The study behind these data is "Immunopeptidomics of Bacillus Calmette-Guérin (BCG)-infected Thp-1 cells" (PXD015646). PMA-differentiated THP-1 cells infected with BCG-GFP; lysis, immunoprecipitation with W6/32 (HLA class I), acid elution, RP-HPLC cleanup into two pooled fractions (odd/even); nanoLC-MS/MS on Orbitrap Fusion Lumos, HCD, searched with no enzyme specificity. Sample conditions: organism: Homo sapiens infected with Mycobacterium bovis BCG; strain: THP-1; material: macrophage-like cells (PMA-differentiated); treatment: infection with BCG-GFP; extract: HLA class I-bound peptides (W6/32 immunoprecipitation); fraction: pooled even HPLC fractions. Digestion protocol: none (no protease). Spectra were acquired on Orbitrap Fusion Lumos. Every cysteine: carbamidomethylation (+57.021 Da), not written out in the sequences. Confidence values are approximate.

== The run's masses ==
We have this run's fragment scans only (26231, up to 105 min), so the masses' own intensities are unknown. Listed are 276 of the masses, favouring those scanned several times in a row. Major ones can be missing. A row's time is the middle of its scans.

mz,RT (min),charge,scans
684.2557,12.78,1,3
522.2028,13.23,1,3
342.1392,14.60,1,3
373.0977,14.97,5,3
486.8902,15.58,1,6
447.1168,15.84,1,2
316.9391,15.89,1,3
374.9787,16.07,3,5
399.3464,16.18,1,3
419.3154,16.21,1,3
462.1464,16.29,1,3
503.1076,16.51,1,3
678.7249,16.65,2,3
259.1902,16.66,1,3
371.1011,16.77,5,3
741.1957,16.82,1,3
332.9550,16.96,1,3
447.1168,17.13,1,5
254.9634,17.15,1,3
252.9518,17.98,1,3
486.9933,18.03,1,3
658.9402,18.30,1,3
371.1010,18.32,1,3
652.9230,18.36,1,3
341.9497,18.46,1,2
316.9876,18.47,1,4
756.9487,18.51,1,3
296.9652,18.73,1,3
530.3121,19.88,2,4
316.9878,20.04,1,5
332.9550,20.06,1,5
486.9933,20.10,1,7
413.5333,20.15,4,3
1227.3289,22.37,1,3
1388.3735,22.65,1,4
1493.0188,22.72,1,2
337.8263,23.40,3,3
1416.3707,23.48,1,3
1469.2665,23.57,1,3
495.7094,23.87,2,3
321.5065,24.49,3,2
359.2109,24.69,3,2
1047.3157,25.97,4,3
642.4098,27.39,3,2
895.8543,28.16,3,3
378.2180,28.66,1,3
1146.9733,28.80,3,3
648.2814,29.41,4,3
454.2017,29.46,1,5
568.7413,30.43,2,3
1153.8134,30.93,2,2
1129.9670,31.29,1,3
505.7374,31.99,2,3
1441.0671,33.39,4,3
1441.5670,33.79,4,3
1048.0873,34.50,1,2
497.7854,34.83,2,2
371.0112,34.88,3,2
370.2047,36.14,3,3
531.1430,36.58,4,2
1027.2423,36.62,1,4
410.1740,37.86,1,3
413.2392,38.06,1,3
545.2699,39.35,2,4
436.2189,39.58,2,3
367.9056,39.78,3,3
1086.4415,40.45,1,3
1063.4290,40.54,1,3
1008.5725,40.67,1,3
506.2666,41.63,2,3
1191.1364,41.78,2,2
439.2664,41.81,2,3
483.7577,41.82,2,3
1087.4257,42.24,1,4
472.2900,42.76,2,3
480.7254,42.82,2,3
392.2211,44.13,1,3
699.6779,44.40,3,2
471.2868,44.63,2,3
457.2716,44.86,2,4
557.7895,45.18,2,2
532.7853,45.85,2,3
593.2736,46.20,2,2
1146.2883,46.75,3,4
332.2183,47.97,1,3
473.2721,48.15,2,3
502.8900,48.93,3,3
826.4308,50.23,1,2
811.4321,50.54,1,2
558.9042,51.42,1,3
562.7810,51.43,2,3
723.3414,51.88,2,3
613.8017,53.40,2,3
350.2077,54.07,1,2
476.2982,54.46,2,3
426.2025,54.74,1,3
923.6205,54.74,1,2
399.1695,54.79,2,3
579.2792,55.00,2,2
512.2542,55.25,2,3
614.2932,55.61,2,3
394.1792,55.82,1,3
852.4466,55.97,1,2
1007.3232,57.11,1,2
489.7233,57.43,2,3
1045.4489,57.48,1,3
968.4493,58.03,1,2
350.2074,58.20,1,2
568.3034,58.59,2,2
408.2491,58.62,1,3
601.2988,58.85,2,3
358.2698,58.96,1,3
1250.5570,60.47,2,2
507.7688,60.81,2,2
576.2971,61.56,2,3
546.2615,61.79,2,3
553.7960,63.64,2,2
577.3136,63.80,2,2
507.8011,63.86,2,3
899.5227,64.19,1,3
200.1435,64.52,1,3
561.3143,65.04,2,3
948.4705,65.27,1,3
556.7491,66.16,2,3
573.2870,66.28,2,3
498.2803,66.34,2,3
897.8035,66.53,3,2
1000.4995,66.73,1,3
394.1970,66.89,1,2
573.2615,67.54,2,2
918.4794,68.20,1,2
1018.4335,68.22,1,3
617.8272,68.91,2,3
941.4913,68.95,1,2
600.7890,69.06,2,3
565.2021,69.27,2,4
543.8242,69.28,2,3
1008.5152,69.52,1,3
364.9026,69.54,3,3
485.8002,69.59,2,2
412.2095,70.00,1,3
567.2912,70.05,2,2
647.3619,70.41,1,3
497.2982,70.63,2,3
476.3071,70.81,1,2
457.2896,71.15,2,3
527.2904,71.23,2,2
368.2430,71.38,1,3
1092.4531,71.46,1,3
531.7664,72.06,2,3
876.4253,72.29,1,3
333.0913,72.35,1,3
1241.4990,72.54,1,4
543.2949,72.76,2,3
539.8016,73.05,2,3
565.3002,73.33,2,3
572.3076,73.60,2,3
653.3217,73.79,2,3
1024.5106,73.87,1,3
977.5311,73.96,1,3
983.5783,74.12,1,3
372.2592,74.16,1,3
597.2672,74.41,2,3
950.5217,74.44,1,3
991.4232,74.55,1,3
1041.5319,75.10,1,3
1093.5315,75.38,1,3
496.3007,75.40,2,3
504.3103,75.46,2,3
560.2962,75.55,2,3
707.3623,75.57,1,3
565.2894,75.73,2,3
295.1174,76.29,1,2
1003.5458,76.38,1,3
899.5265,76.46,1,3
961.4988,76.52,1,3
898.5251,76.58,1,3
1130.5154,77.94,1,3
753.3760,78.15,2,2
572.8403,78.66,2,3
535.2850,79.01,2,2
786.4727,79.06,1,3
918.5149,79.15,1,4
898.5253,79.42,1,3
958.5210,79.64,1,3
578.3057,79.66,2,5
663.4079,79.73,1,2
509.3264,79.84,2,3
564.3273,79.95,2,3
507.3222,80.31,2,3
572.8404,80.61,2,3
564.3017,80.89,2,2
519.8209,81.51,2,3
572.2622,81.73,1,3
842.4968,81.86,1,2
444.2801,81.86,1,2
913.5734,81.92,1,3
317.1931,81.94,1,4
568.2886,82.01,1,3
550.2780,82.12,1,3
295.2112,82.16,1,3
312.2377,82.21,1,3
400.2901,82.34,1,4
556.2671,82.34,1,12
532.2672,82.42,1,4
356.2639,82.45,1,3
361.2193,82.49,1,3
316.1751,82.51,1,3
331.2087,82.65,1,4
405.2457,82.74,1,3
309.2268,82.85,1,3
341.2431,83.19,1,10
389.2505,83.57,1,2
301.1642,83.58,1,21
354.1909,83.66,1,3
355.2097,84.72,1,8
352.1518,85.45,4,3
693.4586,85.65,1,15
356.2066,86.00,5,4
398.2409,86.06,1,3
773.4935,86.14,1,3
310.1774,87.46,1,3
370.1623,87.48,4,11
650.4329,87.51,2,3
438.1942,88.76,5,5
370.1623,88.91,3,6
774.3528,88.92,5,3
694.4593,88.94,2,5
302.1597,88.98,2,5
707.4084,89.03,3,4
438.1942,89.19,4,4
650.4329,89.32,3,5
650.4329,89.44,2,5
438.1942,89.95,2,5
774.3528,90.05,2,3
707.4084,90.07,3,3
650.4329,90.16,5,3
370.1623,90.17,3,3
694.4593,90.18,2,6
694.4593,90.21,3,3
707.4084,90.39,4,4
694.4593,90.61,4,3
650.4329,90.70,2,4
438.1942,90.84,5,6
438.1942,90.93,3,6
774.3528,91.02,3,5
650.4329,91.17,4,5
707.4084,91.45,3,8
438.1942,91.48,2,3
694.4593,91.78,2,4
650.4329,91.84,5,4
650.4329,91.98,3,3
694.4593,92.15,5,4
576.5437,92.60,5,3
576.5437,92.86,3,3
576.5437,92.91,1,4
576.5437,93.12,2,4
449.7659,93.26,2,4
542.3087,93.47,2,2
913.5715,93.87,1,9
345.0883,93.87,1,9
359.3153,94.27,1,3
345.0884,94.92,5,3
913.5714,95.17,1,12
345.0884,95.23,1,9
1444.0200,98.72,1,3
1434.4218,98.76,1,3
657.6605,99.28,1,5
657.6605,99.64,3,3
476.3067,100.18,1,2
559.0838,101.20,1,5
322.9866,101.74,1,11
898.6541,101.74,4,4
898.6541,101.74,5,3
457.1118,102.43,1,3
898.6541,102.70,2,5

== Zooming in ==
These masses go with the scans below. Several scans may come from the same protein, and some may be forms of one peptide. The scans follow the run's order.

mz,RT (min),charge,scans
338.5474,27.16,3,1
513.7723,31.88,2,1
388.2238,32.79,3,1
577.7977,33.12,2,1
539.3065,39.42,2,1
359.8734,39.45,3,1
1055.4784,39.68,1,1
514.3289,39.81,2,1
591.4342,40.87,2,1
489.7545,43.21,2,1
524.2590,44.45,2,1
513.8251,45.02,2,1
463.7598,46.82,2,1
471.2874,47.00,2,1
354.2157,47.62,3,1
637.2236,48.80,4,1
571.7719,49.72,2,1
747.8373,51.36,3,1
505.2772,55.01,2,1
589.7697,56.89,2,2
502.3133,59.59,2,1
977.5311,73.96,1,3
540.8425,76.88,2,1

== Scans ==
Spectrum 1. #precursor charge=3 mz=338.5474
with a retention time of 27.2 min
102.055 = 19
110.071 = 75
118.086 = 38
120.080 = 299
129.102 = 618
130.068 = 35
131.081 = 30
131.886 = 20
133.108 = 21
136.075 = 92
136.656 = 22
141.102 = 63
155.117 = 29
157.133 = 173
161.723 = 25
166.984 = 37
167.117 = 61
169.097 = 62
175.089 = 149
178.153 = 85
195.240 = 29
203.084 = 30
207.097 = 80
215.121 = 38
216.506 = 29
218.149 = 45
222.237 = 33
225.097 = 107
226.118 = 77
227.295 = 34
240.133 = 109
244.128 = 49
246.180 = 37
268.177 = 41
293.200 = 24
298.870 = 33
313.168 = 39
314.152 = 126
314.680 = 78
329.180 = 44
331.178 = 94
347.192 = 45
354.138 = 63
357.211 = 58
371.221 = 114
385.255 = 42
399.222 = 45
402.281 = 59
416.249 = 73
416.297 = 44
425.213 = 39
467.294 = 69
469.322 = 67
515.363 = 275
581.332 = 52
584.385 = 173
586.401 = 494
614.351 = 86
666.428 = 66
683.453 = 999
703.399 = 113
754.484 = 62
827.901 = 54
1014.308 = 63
Likeliest peptide: KMAPALRKV (prob. 99%)
What each peak is:
118.086	y1 +V
246.180	y2 +K
402.281	y3 +R
515.363	y4 +L
586.401	y5 +A
683.453	y6 +P
754.484	y7 +A
331.178	b3 +KMA
385.255	y3-NH3
666.428	y6-NH3
313.168	b3-H2O
314.152	b3-NH3
240.133	internal APA
469.322	internal ALRK

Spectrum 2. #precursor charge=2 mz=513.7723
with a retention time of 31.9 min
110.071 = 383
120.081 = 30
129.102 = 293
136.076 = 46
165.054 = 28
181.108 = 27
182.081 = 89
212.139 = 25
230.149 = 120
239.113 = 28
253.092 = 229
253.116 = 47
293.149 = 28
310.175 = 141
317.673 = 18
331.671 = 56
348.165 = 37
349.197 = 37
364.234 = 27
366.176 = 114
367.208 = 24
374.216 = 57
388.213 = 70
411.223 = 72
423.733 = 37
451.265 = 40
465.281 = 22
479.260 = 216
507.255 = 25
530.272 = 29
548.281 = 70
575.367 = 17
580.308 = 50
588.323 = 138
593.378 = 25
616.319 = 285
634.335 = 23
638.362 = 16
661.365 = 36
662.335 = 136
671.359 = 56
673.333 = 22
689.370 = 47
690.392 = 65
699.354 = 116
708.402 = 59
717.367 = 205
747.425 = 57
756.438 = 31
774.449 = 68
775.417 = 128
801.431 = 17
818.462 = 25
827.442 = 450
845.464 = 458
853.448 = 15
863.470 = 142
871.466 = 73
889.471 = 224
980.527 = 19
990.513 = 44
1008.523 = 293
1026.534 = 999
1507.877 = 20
Likeliest peptide: HDILHTKY (prob. 99%)
What each peak is:
182.081	y1 +Y
310.175	y2 +K
411.223	y3 +T
548.281	y4 +H
661.365	y5 +L
774.449	y6 +I
889.471	y7 +D
253.092	b2 +HD
366.176	b3 +I
479.260	b4 +L
616.319	b5 +H
717.367	b6 +T
845.464	b7 +K
293.149	y2-NH3
530.272	y4-H2O
756.438	y6-H2O
871.466	y7-H2O
348.165	b3-H2O
699.354	b6-H2O
827.442	b7-H2O
451.265	a4
588.323	a5
689.370	a6
1026.534	precursor
212.139	internal TK-H2O
230.149	internal TK
239.113	internal HT
349.197	internal HTK-H2O
364.234	internal ILH
367.208	internal HTK
465.281	internal ILHT
110.071	imm H
136.076	imm Y

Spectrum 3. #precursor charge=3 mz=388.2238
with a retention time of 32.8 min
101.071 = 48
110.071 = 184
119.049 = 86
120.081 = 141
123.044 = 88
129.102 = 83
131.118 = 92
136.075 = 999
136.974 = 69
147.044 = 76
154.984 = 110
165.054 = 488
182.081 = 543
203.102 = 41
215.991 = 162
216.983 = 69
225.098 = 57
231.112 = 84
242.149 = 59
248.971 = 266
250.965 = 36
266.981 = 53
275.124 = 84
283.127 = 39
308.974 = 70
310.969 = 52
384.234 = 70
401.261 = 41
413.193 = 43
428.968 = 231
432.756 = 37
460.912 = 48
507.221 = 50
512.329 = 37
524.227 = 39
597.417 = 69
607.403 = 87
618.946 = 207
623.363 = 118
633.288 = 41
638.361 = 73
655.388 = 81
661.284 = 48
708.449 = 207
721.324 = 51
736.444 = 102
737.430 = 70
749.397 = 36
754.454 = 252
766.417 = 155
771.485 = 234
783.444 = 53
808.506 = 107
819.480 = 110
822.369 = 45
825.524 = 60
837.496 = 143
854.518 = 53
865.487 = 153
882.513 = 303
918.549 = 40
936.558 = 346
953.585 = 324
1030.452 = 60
Likeliest peptide: VQRKLEQVY (prob. 98%)
What each peak is:
182.081	y1 +Y
384.234	b3 +VQR
512.329	b4 +K
754.454	b6 +LE
882.513	b7 +Q
607.403	b5-H2O
736.444	b6-H2O
737.430	b6-NH3
865.487	b7-NH3
432.756	b7-H2O++
854.518	a7
101.071	imm Q
136.075	imm Y

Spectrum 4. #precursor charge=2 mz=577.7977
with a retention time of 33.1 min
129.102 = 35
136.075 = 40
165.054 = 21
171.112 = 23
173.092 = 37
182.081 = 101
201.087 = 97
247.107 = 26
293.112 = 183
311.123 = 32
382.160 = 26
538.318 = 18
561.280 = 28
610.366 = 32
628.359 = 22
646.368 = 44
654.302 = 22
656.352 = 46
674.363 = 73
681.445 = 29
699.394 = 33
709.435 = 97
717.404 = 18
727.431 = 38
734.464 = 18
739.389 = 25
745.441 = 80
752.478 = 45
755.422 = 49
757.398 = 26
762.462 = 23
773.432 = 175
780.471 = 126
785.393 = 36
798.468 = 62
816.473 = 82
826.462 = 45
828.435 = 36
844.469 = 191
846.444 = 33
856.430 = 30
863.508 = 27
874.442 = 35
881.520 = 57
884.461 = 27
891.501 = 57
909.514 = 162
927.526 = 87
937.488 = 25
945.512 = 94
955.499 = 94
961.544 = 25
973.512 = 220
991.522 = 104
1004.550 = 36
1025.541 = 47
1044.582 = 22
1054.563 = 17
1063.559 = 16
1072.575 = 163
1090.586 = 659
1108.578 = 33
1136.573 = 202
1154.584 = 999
Likeliest peptide: EM(ox)RKIVAEY (prob. 99%)
What each peak is:
182.081	y1 +Y
311.123	y2 +E
382.160	y3 +A
1025.541	y8
561.280	b4
674.363	b5 +I
773.432	b6 +V
844.469	b7 +A
973.512	b8 +E
293.112	y2-H2O
961.544	y8-CH4SO
610.366	b5-CH4SO
656.352	b5-H2O
709.435	b6-CH4SO
755.422	b6-H2O
780.471	b7-CH4SO
826.462	b7-H2O
909.514	b8-CH4SO
955.499	b8-H2O
646.368	a5
745.441	a6
816.473	a7
945.512	a8
1154.584	precursor
136.075	imm Y

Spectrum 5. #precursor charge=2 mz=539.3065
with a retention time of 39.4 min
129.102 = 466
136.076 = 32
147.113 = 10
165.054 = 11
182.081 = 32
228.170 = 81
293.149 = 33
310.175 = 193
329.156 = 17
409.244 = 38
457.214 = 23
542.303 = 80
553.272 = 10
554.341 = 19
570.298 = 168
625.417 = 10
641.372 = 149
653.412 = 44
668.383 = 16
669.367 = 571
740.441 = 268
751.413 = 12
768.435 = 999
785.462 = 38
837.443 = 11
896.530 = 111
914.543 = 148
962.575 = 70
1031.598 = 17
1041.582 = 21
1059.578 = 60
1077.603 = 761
Likeliest peptide: DGRQIVVKY (prob. 99%)
What each peak is:
182.081	y1 +Y
310.175	y2 +K
409.244	y3 +V
962.575	y8
329.156	b3 +DGR
457.214	b4 +Q
570.298	b5 +I
669.367	b6 +V
768.435	b7 +V
896.530	b8 +K
293.149	y2-NH3
553.272	b5-NH3
751.413	b7-NH3
542.303	a5
641.372	a6
740.441	a7
1077.603	precursor
228.170	internal VK
136.076	imm Y

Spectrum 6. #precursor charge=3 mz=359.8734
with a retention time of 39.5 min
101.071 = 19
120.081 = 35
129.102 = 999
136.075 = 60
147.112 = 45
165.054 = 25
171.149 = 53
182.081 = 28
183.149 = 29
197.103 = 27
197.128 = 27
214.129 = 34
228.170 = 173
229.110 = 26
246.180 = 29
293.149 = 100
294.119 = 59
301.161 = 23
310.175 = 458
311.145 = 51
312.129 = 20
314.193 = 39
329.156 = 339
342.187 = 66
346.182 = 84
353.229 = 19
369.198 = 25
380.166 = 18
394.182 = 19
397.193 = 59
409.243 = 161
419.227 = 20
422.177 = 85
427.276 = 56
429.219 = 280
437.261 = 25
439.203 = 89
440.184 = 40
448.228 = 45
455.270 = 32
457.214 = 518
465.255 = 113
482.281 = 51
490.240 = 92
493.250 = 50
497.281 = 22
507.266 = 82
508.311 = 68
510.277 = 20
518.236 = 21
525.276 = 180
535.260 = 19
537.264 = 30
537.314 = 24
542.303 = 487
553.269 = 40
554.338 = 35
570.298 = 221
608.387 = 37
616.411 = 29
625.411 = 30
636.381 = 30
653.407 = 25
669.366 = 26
Same neutral mass as scan 5, at another charge and at about the same time. The peaks in common include scan 5's b3, b4, b5, b6, y1, y2 and y3.
Likeliest peptide: DGRQIVVKY (prob. 99%)
What each peak is:
182.081	y1 +Y
310.175	y2 +K
409.243	y3 +V
508.311	y4 +V
329.156	b3 +DGR
457.214	b4 +Q
229.110	b4++
570.298	b5 +I
669.366	b6 +V
293.149	y2-NH3
311.145	b3-H2O
312.129	b3-NH3
439.203	b4-H2O
440.184	b4-NH3
553.269	b5-NH3
301.161	a3
429.219	a4
542.303	a5
342.187	internal GRQ
455.270	internal GRQI
101.071	imm Q
136.075	imm Y

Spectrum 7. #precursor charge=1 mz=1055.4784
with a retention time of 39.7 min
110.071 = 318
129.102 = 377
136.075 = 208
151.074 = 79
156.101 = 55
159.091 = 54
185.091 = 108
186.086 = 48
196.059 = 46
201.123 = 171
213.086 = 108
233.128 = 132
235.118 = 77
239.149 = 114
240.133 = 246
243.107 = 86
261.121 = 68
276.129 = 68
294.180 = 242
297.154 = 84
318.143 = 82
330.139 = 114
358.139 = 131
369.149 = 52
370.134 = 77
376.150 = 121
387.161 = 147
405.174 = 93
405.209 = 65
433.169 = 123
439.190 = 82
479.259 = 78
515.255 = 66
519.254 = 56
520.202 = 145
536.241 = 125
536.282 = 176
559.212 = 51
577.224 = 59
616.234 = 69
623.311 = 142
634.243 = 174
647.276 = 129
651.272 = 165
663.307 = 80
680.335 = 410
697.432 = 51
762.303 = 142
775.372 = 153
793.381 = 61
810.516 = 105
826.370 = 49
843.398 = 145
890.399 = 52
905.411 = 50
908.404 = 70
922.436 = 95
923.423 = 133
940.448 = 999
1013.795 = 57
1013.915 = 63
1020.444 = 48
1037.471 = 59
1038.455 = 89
Likeliest peptide: DPYGSGGQKF (prob. 99%)
What each peak is:
294.180	y2 +KF
479.259	y4 +GQ
536.282	y5 +G
623.311	y6 +S
680.335	y7 +G
843.398	y8 +Y
940.448	y9 +P
213.086	b2 +DP
376.150	b3 +Y
433.169	b4 +G
520.202	b5 +S
577.224	b6 +G
634.243	b7 +G
762.303	b8 +Q
890.399	b9 +K
519.254	y5-NH3
663.307	y7-NH3
826.370	y8-NH3
922.436	y9-H2O
923.423	y9-NH3
559.212	b6-H2O
616.234	b7-H2O
185.091	a2
405.174	a4
1037.471	precursor-H2O
1038.455	precursor-NH3
186.086	internal GQ
233.128	internal PY-CO
243.107	internal GGQ
261.121	internal PY
318.143	internal PYG
330.139	internal SGGQ
136.075	imm Y

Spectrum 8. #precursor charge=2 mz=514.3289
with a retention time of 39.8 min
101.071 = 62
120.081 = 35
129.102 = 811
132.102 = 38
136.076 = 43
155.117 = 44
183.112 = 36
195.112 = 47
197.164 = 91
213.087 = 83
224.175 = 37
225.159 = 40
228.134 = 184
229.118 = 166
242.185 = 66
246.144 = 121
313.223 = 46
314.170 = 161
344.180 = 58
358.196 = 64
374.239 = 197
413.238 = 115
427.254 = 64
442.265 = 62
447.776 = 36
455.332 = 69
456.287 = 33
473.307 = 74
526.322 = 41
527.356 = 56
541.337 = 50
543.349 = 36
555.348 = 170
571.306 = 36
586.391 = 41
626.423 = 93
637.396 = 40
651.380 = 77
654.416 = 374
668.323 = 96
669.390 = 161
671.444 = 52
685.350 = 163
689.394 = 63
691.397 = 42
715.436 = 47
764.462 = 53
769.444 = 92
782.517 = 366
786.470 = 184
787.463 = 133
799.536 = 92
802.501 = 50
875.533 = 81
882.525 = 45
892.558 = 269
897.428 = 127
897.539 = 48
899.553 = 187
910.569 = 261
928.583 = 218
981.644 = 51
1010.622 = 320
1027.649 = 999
Likeliest peptide: KLAEIVKQV (prob. 99%)
What each peak is:
246.144	y2 +QV
374.239	y3 +K
473.307	y4 +V
586.391	y5 +I
715.436	y6 +E
786.470	y7 +A
899.553	y8 +L
242.185	b2 +KL
313.223	b3 +A
442.265	b4 +E
555.348	b5 +I
654.416	b6 +V
782.517	b7 +K
910.569	b8 +Q
228.134	y2-H2O
229.118	y2-NH3
769.444	y7-NH3
882.525	y8-NH3
224.175	b2-H2O
225.159	b2-NH3
637.396	b6-NH3
892.558	b8-H2O
527.356	a5
626.423	a6
1027.649	precursor
314.170	internal LAE
413.238	internal AEIV
427.254	internal LAEI
101.071	imm Q

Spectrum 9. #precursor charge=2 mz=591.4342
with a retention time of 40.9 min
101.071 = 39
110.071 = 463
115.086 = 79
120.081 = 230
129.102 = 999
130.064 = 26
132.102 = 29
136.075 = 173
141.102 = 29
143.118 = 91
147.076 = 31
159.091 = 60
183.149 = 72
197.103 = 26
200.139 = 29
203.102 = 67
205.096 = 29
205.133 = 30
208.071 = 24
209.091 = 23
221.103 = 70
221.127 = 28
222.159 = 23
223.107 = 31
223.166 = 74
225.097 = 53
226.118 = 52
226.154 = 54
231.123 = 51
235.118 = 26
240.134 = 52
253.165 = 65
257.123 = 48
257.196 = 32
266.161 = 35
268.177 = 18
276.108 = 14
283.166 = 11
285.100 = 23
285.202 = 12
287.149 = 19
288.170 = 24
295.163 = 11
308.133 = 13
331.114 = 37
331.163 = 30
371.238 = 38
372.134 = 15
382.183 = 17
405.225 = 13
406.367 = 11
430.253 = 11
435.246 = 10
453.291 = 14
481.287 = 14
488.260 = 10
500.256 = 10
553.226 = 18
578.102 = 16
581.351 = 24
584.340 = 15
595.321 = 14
Likeliest peptide: no peptide assigned

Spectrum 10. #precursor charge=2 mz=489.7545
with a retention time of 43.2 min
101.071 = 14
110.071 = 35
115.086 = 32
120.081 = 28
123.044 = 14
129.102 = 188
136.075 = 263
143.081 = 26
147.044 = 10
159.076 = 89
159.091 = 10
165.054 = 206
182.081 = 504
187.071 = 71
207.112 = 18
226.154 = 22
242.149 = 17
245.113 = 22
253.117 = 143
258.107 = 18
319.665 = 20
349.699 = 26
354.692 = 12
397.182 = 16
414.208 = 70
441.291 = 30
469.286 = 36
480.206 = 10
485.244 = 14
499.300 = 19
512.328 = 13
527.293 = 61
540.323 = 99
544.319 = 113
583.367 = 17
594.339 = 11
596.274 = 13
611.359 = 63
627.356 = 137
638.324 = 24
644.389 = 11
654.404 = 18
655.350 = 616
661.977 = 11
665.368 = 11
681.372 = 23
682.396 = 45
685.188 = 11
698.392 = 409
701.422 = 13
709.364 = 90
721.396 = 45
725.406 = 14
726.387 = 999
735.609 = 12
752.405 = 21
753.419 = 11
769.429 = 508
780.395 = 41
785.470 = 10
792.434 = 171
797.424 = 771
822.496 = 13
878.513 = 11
Likeliest peptide: DAARLQAAY (prob. 99%)
What each peak is:
182.081	y1 +Y
253.117	y2 +A
721.396	y6
792.434	y7 +A
187.071	b2 +DA
258.107	b3 +A
414.208	b4 +R
527.293	b5 +L
655.350	b6 +Q
726.387	b7 +A
797.424	b8 +A
397.182	b4-NH3
638.324	b6-NH3
319.665	b6-NH3++
709.364	b7-NH3
354.692	b7-H2O++
780.395	b8-NH3
159.076	a2
499.300	a5
627.356	a6
698.392	a7
769.429	a8
115.086	internal AA-CO
143.081	internal AA
242.149	internal LQ
469.286	internal ARLQ
101.071	imm Q
136.075	imm Y

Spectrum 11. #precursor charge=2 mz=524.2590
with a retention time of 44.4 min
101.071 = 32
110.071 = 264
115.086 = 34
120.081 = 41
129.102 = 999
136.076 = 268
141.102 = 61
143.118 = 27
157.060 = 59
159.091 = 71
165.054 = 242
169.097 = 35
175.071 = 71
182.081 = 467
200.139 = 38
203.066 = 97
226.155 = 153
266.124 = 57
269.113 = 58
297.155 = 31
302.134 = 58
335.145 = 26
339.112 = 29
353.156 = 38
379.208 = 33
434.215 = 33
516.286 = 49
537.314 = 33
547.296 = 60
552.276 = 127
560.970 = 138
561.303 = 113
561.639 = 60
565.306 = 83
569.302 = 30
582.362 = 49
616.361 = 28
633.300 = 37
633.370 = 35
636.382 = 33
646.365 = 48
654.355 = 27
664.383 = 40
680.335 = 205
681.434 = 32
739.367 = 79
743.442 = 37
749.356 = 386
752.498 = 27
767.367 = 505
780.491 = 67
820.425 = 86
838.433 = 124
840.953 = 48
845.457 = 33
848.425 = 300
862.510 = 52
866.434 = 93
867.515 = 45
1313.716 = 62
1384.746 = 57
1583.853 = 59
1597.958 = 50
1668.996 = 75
Likeliest peptide: SDVIHQSVY (prob. 99%)
What each peak is:
182.081	y1 +Y
633.300	y5
845.457	y7 +VI
203.066	b2 +SD
302.134	b3 +V
552.276	b5 +IH
680.335	b6 +Q
767.367	b7 +S
866.434	b8 +V
749.356	b7-H2O
848.425	b8-H2O
175.071	a2
739.367	a7
266.124	internal HQ
335.145	internal HQS-H2O
353.156	internal HQS
379.208	internal IHQ
101.071	imm Q
110.071	imm H
136.076	imm Y

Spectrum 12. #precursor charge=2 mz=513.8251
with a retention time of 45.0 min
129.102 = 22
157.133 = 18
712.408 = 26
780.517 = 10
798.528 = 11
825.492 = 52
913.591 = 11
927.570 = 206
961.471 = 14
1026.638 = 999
Likeliest peptide: ALLGRLREV (prob. 60%); alternatively something else (prob. 40%)
What each peak is:
780.517	b7
712.408	y6-NH3
825.492	y7-NH3
157.133	a2
1026.638	precursor

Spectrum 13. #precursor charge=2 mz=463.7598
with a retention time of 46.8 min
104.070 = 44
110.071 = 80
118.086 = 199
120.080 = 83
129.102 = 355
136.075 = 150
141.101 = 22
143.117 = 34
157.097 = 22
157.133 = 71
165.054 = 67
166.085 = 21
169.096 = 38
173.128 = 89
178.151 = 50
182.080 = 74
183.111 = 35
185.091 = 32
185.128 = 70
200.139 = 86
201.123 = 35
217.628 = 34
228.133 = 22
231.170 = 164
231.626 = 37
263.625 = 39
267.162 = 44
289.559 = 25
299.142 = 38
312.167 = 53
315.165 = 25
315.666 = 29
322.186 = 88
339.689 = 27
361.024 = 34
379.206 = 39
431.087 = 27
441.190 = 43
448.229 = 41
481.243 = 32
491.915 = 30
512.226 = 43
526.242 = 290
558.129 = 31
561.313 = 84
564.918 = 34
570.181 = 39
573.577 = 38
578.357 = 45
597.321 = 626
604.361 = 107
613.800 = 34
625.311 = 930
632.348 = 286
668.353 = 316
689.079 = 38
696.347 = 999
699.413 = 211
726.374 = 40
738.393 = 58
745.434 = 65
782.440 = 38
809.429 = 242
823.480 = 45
Likeliest peptide: ALHGM(ox)VALV (prob. 99%)
What each peak is:
118.086	y1 +V
231.170	y2 +L
185.128	b2 +AL
322.186	b3 +H
379.206	b4 +G
526.242	b5 +M(ox)
263.625	b5++
625.311	b6 +V
696.347	b7 +A
809.429	b8 +L
561.313	b6-CH4SO
632.348	b7-CH4SO
745.434	b8-CH4SO
157.133	a2
668.353	a7
441.190	internal HGM(ox)V
110.071	imm H

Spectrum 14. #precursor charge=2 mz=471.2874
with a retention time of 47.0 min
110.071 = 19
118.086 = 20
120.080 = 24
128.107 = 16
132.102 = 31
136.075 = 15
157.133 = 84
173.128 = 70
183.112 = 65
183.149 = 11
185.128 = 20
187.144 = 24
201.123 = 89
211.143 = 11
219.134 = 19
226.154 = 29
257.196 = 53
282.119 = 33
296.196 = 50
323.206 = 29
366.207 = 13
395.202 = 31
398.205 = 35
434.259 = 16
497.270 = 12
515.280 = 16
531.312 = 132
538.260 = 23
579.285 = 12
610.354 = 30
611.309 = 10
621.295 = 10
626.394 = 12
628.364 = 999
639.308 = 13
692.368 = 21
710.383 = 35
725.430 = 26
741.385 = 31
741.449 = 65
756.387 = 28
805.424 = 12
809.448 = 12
Likeliest peptide: SLLEGKPVV (prob. 95%)
What each peak is:
118.086	y1 +V
741.449	y7
201.123	b2 +SL
628.364	b6
183.112	b2-H2O
296.196	b3-H2O
610.354	b6-H2O
173.128	a2
226.154	internal KP

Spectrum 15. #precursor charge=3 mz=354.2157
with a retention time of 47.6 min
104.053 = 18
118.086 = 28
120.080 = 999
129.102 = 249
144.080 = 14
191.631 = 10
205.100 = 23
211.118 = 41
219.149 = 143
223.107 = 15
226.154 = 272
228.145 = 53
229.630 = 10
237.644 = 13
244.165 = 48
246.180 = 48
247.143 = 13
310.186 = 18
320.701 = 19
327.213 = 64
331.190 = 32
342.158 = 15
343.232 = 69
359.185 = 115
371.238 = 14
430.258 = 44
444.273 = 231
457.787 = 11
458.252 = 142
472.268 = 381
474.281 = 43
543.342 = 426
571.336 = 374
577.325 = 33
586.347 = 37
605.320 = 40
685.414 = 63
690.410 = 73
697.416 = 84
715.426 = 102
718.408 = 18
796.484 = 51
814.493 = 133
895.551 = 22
Likeliest peptide: FVARMIPKV (prob. 99%)
What each peak is:
118.086	y1 +V
246.180	y2 +K
343.232	y3 +P
814.493	y7
247.143	b2 +FV
474.281	b4 +AR
237.644	b4++
605.320	b5 +M
718.408	b6 +I
219.149	a2
577.325	a5
690.410	a6
327.213	internal VAR
359.185	internal ARM
458.252	internal VARM
472.268	internal ARMI
104.053	imm M
120.080	imm F

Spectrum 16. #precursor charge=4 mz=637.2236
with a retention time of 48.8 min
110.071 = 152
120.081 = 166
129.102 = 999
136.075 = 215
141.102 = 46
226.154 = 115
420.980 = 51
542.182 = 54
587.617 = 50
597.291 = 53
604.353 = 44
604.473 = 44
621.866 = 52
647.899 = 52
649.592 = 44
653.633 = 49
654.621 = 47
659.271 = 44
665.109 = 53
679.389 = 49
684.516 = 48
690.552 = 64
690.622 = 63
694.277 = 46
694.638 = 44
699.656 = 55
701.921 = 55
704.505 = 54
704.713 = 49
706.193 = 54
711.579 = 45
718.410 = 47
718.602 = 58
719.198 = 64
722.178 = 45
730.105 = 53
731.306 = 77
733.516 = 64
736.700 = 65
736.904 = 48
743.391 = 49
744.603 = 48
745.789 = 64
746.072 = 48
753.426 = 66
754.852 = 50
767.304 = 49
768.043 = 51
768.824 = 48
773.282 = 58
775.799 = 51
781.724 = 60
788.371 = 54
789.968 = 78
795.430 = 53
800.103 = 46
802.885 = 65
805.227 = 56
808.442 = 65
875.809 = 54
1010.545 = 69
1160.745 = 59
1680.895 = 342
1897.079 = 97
Likeliest peptide: no confident match

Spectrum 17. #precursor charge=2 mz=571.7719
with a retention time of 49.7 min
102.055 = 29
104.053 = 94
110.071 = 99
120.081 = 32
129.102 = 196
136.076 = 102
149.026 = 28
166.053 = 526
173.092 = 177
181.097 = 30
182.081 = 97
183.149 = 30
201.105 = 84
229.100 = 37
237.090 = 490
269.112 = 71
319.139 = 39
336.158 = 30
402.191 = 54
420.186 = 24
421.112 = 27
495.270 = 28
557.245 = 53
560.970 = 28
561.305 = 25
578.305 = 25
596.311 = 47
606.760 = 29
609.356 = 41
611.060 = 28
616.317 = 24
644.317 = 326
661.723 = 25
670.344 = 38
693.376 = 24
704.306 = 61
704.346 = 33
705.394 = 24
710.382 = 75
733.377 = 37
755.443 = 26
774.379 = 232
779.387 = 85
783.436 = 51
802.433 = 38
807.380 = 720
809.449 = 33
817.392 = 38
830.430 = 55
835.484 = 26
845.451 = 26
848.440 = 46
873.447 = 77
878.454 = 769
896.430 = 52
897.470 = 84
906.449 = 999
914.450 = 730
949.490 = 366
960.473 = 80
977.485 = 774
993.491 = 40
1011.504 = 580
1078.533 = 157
Likeliest peptide: NMRIEYVAM(ox) (prob. 98%)
What each peak is:
166.053	y1 +M(ox)
237.090	y2 +A
336.158	y3 +V
402.191	b3 +NMR
644.317	b5 +IE
807.380	b6 +Y
906.449	b7 +V
977.485	b8 +A
173.092	y2-CH4SO
779.387	a6
878.454	a7
949.490	a8
102.055	imm E
104.053	imm M
136.076	imm Y

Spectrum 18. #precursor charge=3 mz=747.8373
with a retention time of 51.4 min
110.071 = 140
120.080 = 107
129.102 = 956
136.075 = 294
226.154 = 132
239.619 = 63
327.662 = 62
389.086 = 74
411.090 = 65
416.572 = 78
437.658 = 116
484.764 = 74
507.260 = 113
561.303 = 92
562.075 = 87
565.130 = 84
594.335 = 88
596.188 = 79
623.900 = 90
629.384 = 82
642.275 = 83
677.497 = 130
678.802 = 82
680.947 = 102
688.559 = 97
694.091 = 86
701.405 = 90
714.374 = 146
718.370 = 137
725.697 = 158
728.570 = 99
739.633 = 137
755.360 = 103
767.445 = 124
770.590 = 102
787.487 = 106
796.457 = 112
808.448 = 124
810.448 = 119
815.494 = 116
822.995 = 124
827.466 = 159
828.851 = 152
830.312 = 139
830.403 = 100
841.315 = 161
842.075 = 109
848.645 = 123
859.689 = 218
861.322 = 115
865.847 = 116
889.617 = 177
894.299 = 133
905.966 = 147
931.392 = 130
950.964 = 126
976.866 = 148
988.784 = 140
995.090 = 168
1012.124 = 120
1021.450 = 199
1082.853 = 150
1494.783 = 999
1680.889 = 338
Likeliest peptide: none found

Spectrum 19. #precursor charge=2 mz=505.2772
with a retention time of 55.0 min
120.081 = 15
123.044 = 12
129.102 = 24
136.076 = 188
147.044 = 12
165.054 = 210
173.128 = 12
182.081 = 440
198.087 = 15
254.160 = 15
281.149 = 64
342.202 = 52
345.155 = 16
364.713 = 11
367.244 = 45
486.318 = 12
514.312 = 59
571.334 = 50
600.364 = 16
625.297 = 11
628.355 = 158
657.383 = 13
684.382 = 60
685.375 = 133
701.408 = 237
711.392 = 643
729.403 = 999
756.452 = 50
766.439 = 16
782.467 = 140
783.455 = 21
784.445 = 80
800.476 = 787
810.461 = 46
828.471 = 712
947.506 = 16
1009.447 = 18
Likeliest peptide: RPIFGGTVY (prob. 99%)
What each peak is:
182.081	y1 +Y
281.149	y2 +V
254.160	b2 +RP
367.244	b3 +I
514.312	b4 +F
571.334	b5 +G
628.355	b6 +G
729.403	b7 +T
828.471	b8 +V
625.297	y6-H2O
711.392	b7-H2O
810.461	b8-H2O
486.318	a4
600.364	a6
701.408	a7
800.476	a8
120.081	imm F
136.076	imm Y

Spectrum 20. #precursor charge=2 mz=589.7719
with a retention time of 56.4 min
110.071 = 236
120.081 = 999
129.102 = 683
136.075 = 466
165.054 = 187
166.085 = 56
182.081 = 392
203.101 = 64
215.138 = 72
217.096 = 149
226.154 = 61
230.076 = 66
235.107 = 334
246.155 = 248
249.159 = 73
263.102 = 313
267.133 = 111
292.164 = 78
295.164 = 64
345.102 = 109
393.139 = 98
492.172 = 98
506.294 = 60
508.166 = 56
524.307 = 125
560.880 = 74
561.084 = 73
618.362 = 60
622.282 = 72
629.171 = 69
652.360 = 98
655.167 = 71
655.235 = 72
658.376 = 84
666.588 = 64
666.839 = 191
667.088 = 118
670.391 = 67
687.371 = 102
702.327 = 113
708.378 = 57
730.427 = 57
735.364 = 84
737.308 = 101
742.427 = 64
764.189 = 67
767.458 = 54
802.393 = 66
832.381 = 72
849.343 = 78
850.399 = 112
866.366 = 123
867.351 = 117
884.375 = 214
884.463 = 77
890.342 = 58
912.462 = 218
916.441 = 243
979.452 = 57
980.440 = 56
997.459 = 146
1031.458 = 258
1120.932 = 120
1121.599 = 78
Likeliest peptide: FDNDYKTLY (prob. 99%)
What each peak is:
182.081	y1 +Y
295.164	y2 +L
524.307	y4 +KT
687.371	y5 +Y
802.393	y6 +D
916.441	y7 +N
1031.458	y8 +D
263.102	b2 +FD
492.172	b4 +ND
655.235	b5 +Y
884.375	b7 +KT
997.459	b8 +L
506.294	y4-H2O
866.366	b7-H2O
867.351	b7-NH3
979.452	b8-H2O
980.440	b8-NH3
235.107	a2
215.138	internal TL
230.076	internal DN
292.164	internal YK
345.102	internal DND
393.139	internal NDY
508.166	internal DNDY
120.081	imm F
136.075	imm Y

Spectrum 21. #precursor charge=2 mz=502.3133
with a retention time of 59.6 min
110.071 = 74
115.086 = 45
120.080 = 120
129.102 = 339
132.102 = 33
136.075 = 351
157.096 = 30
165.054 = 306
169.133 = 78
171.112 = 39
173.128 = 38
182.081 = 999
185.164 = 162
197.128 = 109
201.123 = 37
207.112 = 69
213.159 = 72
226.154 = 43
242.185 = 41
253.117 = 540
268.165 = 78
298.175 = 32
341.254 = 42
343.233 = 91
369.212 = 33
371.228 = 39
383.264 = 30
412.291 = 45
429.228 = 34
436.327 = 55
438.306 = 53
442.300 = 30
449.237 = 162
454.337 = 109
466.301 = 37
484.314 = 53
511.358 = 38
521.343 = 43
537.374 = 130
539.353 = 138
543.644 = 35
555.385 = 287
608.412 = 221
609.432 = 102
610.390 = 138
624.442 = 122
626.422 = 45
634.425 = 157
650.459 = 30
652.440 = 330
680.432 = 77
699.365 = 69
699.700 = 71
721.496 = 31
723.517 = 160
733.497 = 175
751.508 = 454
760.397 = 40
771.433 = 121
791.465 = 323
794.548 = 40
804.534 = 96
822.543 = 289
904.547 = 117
Likeliest peptide: VLKLTPVAY (prob. 99%)
What each peak is:
182.081	y1 +Y
253.117	y2 +A
449.237	y4 +PV
791.465	y7 +KLT
904.547	y8 +L
213.159	b2 +VL
341.254	b3 +K
454.337	b4 +L
555.385	b5 +T
652.440	b6 +P
751.508	b7 +V
822.543	b8 +A
436.327	b4-H2O
537.374	b5-H2O
634.425	b6-H2O
733.497	b7-H2O
804.534	b8-H2O
185.164	a2
624.442	a6
794.548	a8
169.133	internal PV-CO
171.112	internal VA
197.128	internal PV
242.185	internal LK
268.165	internal PVA
298.175	internal TPV
343.233	internal KLT
369.212	internal TPVA
136.075	imm Y

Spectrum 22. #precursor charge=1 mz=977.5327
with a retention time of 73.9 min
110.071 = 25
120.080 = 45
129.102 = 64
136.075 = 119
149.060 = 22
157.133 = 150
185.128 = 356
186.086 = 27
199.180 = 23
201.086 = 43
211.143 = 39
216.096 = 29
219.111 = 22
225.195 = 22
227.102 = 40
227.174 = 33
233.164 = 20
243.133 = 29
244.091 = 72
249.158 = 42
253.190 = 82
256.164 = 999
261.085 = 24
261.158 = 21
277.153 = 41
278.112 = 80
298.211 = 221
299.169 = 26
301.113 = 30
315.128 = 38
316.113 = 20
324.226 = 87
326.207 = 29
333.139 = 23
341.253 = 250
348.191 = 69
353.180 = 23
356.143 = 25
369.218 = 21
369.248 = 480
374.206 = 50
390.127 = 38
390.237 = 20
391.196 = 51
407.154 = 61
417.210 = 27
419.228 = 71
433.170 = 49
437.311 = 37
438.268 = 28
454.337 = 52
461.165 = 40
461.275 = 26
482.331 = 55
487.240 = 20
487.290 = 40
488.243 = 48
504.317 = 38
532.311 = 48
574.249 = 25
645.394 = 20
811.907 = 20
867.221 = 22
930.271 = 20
Likeliest peptide: ALALIYNEA (prob. 98%)
What each peak is:
333.139	y3 +NEA
185.128	b2 +AL
256.164	b3 +A
369.248	b4 +L
482.331	b5 +I
645.394	b6 +Y
201.086	y2-H2O
315.128	y3-H2O
157.133	a2
341.253	a4
454.337	a5
199.180	internal LI-CO
216.096	internal NE-CO
227.174	internal LI
244.091	internal NE
249.158	internal IY-CO
277.153	internal IY
278.112	internal YN
298.211	internal LAL
390.237	internal LIY
391.196	internal IYN
407.154	internal YNE
461.275	internal ALIY
136.075	imm Y

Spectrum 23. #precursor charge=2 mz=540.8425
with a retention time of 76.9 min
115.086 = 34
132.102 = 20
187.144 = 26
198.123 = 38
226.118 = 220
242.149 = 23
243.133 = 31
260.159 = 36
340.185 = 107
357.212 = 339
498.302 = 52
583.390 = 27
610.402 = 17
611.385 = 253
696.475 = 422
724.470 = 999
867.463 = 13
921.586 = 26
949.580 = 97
Likeliest peptide: RVLELIPQI (prob. 99%)
What each peak is:
132.102	y1 +I
260.159	y2 +Q
357.212	y3 +P
498.302	b4
611.385	b5 +L
724.470	b6 +I
949.580	b8 +PQ
242.149	y2-H2O
243.133	y2-NH3
340.185	y3-NH3
583.390	a5
696.475	a6
921.586	a8
198.123	internal PQ-CO
226.118	internal PQ

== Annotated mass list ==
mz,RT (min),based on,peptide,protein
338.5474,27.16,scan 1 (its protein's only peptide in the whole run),KMAPALRKV,NDUFS7 (rests on one peptide)
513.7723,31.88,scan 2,HDILHTKY,PIEZO1
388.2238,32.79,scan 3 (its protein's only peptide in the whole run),VQRKLEQVY,MEFV (rests on one peptide)
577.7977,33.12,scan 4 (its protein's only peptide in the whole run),EM(ox)RKIVAEY,TACC1 (or a close relative) (rests on one peptide)
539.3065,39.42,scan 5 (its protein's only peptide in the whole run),DGRQIVVKY,DNAJA2 (rests on one peptide)
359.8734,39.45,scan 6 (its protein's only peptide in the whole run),DGRQIVVKY,DNAJA2 (rests on one peptide)
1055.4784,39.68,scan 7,DPYGSGGQKF,SFPQ
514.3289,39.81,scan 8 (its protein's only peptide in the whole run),KLAEIVKQV,MAPKAPK5 (rests on one peptide)
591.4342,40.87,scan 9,no label,-
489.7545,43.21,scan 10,DAARLQAAY,SPTBN1
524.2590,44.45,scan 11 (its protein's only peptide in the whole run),SDVIHQSVY,AHR (rests on one peptide)
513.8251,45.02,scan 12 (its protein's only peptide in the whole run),ALLGRLREV (uncertain),"TBCD, if the peptide is right (rests on one peptide)"
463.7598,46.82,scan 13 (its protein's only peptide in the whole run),ALHGM(ox)VALV,FOCAD (rests on one peptide)
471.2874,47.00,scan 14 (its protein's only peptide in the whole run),SLLEGKPVV,GARIN5B (rests on one peptide)
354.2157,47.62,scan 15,FVARMIPKV,TRMT112
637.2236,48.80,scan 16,no label,-
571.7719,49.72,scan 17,NMRIEYVAM(ox),SZT2
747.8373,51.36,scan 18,no label,-
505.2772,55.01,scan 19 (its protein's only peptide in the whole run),RPIFGGTVY,PRC1 (rests on one peptide)
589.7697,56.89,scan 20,FDNDYKTLY,IARS1
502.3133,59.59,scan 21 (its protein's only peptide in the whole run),VLKLTPVAY,PFKFB3 (or a close relative) (rests on one peptide)
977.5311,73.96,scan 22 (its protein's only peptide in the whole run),ALALIYNEA,S100A6 (rests on one peptide)
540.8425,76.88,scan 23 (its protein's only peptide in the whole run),RVLELIPQI,TOM1 (rests on one peptide)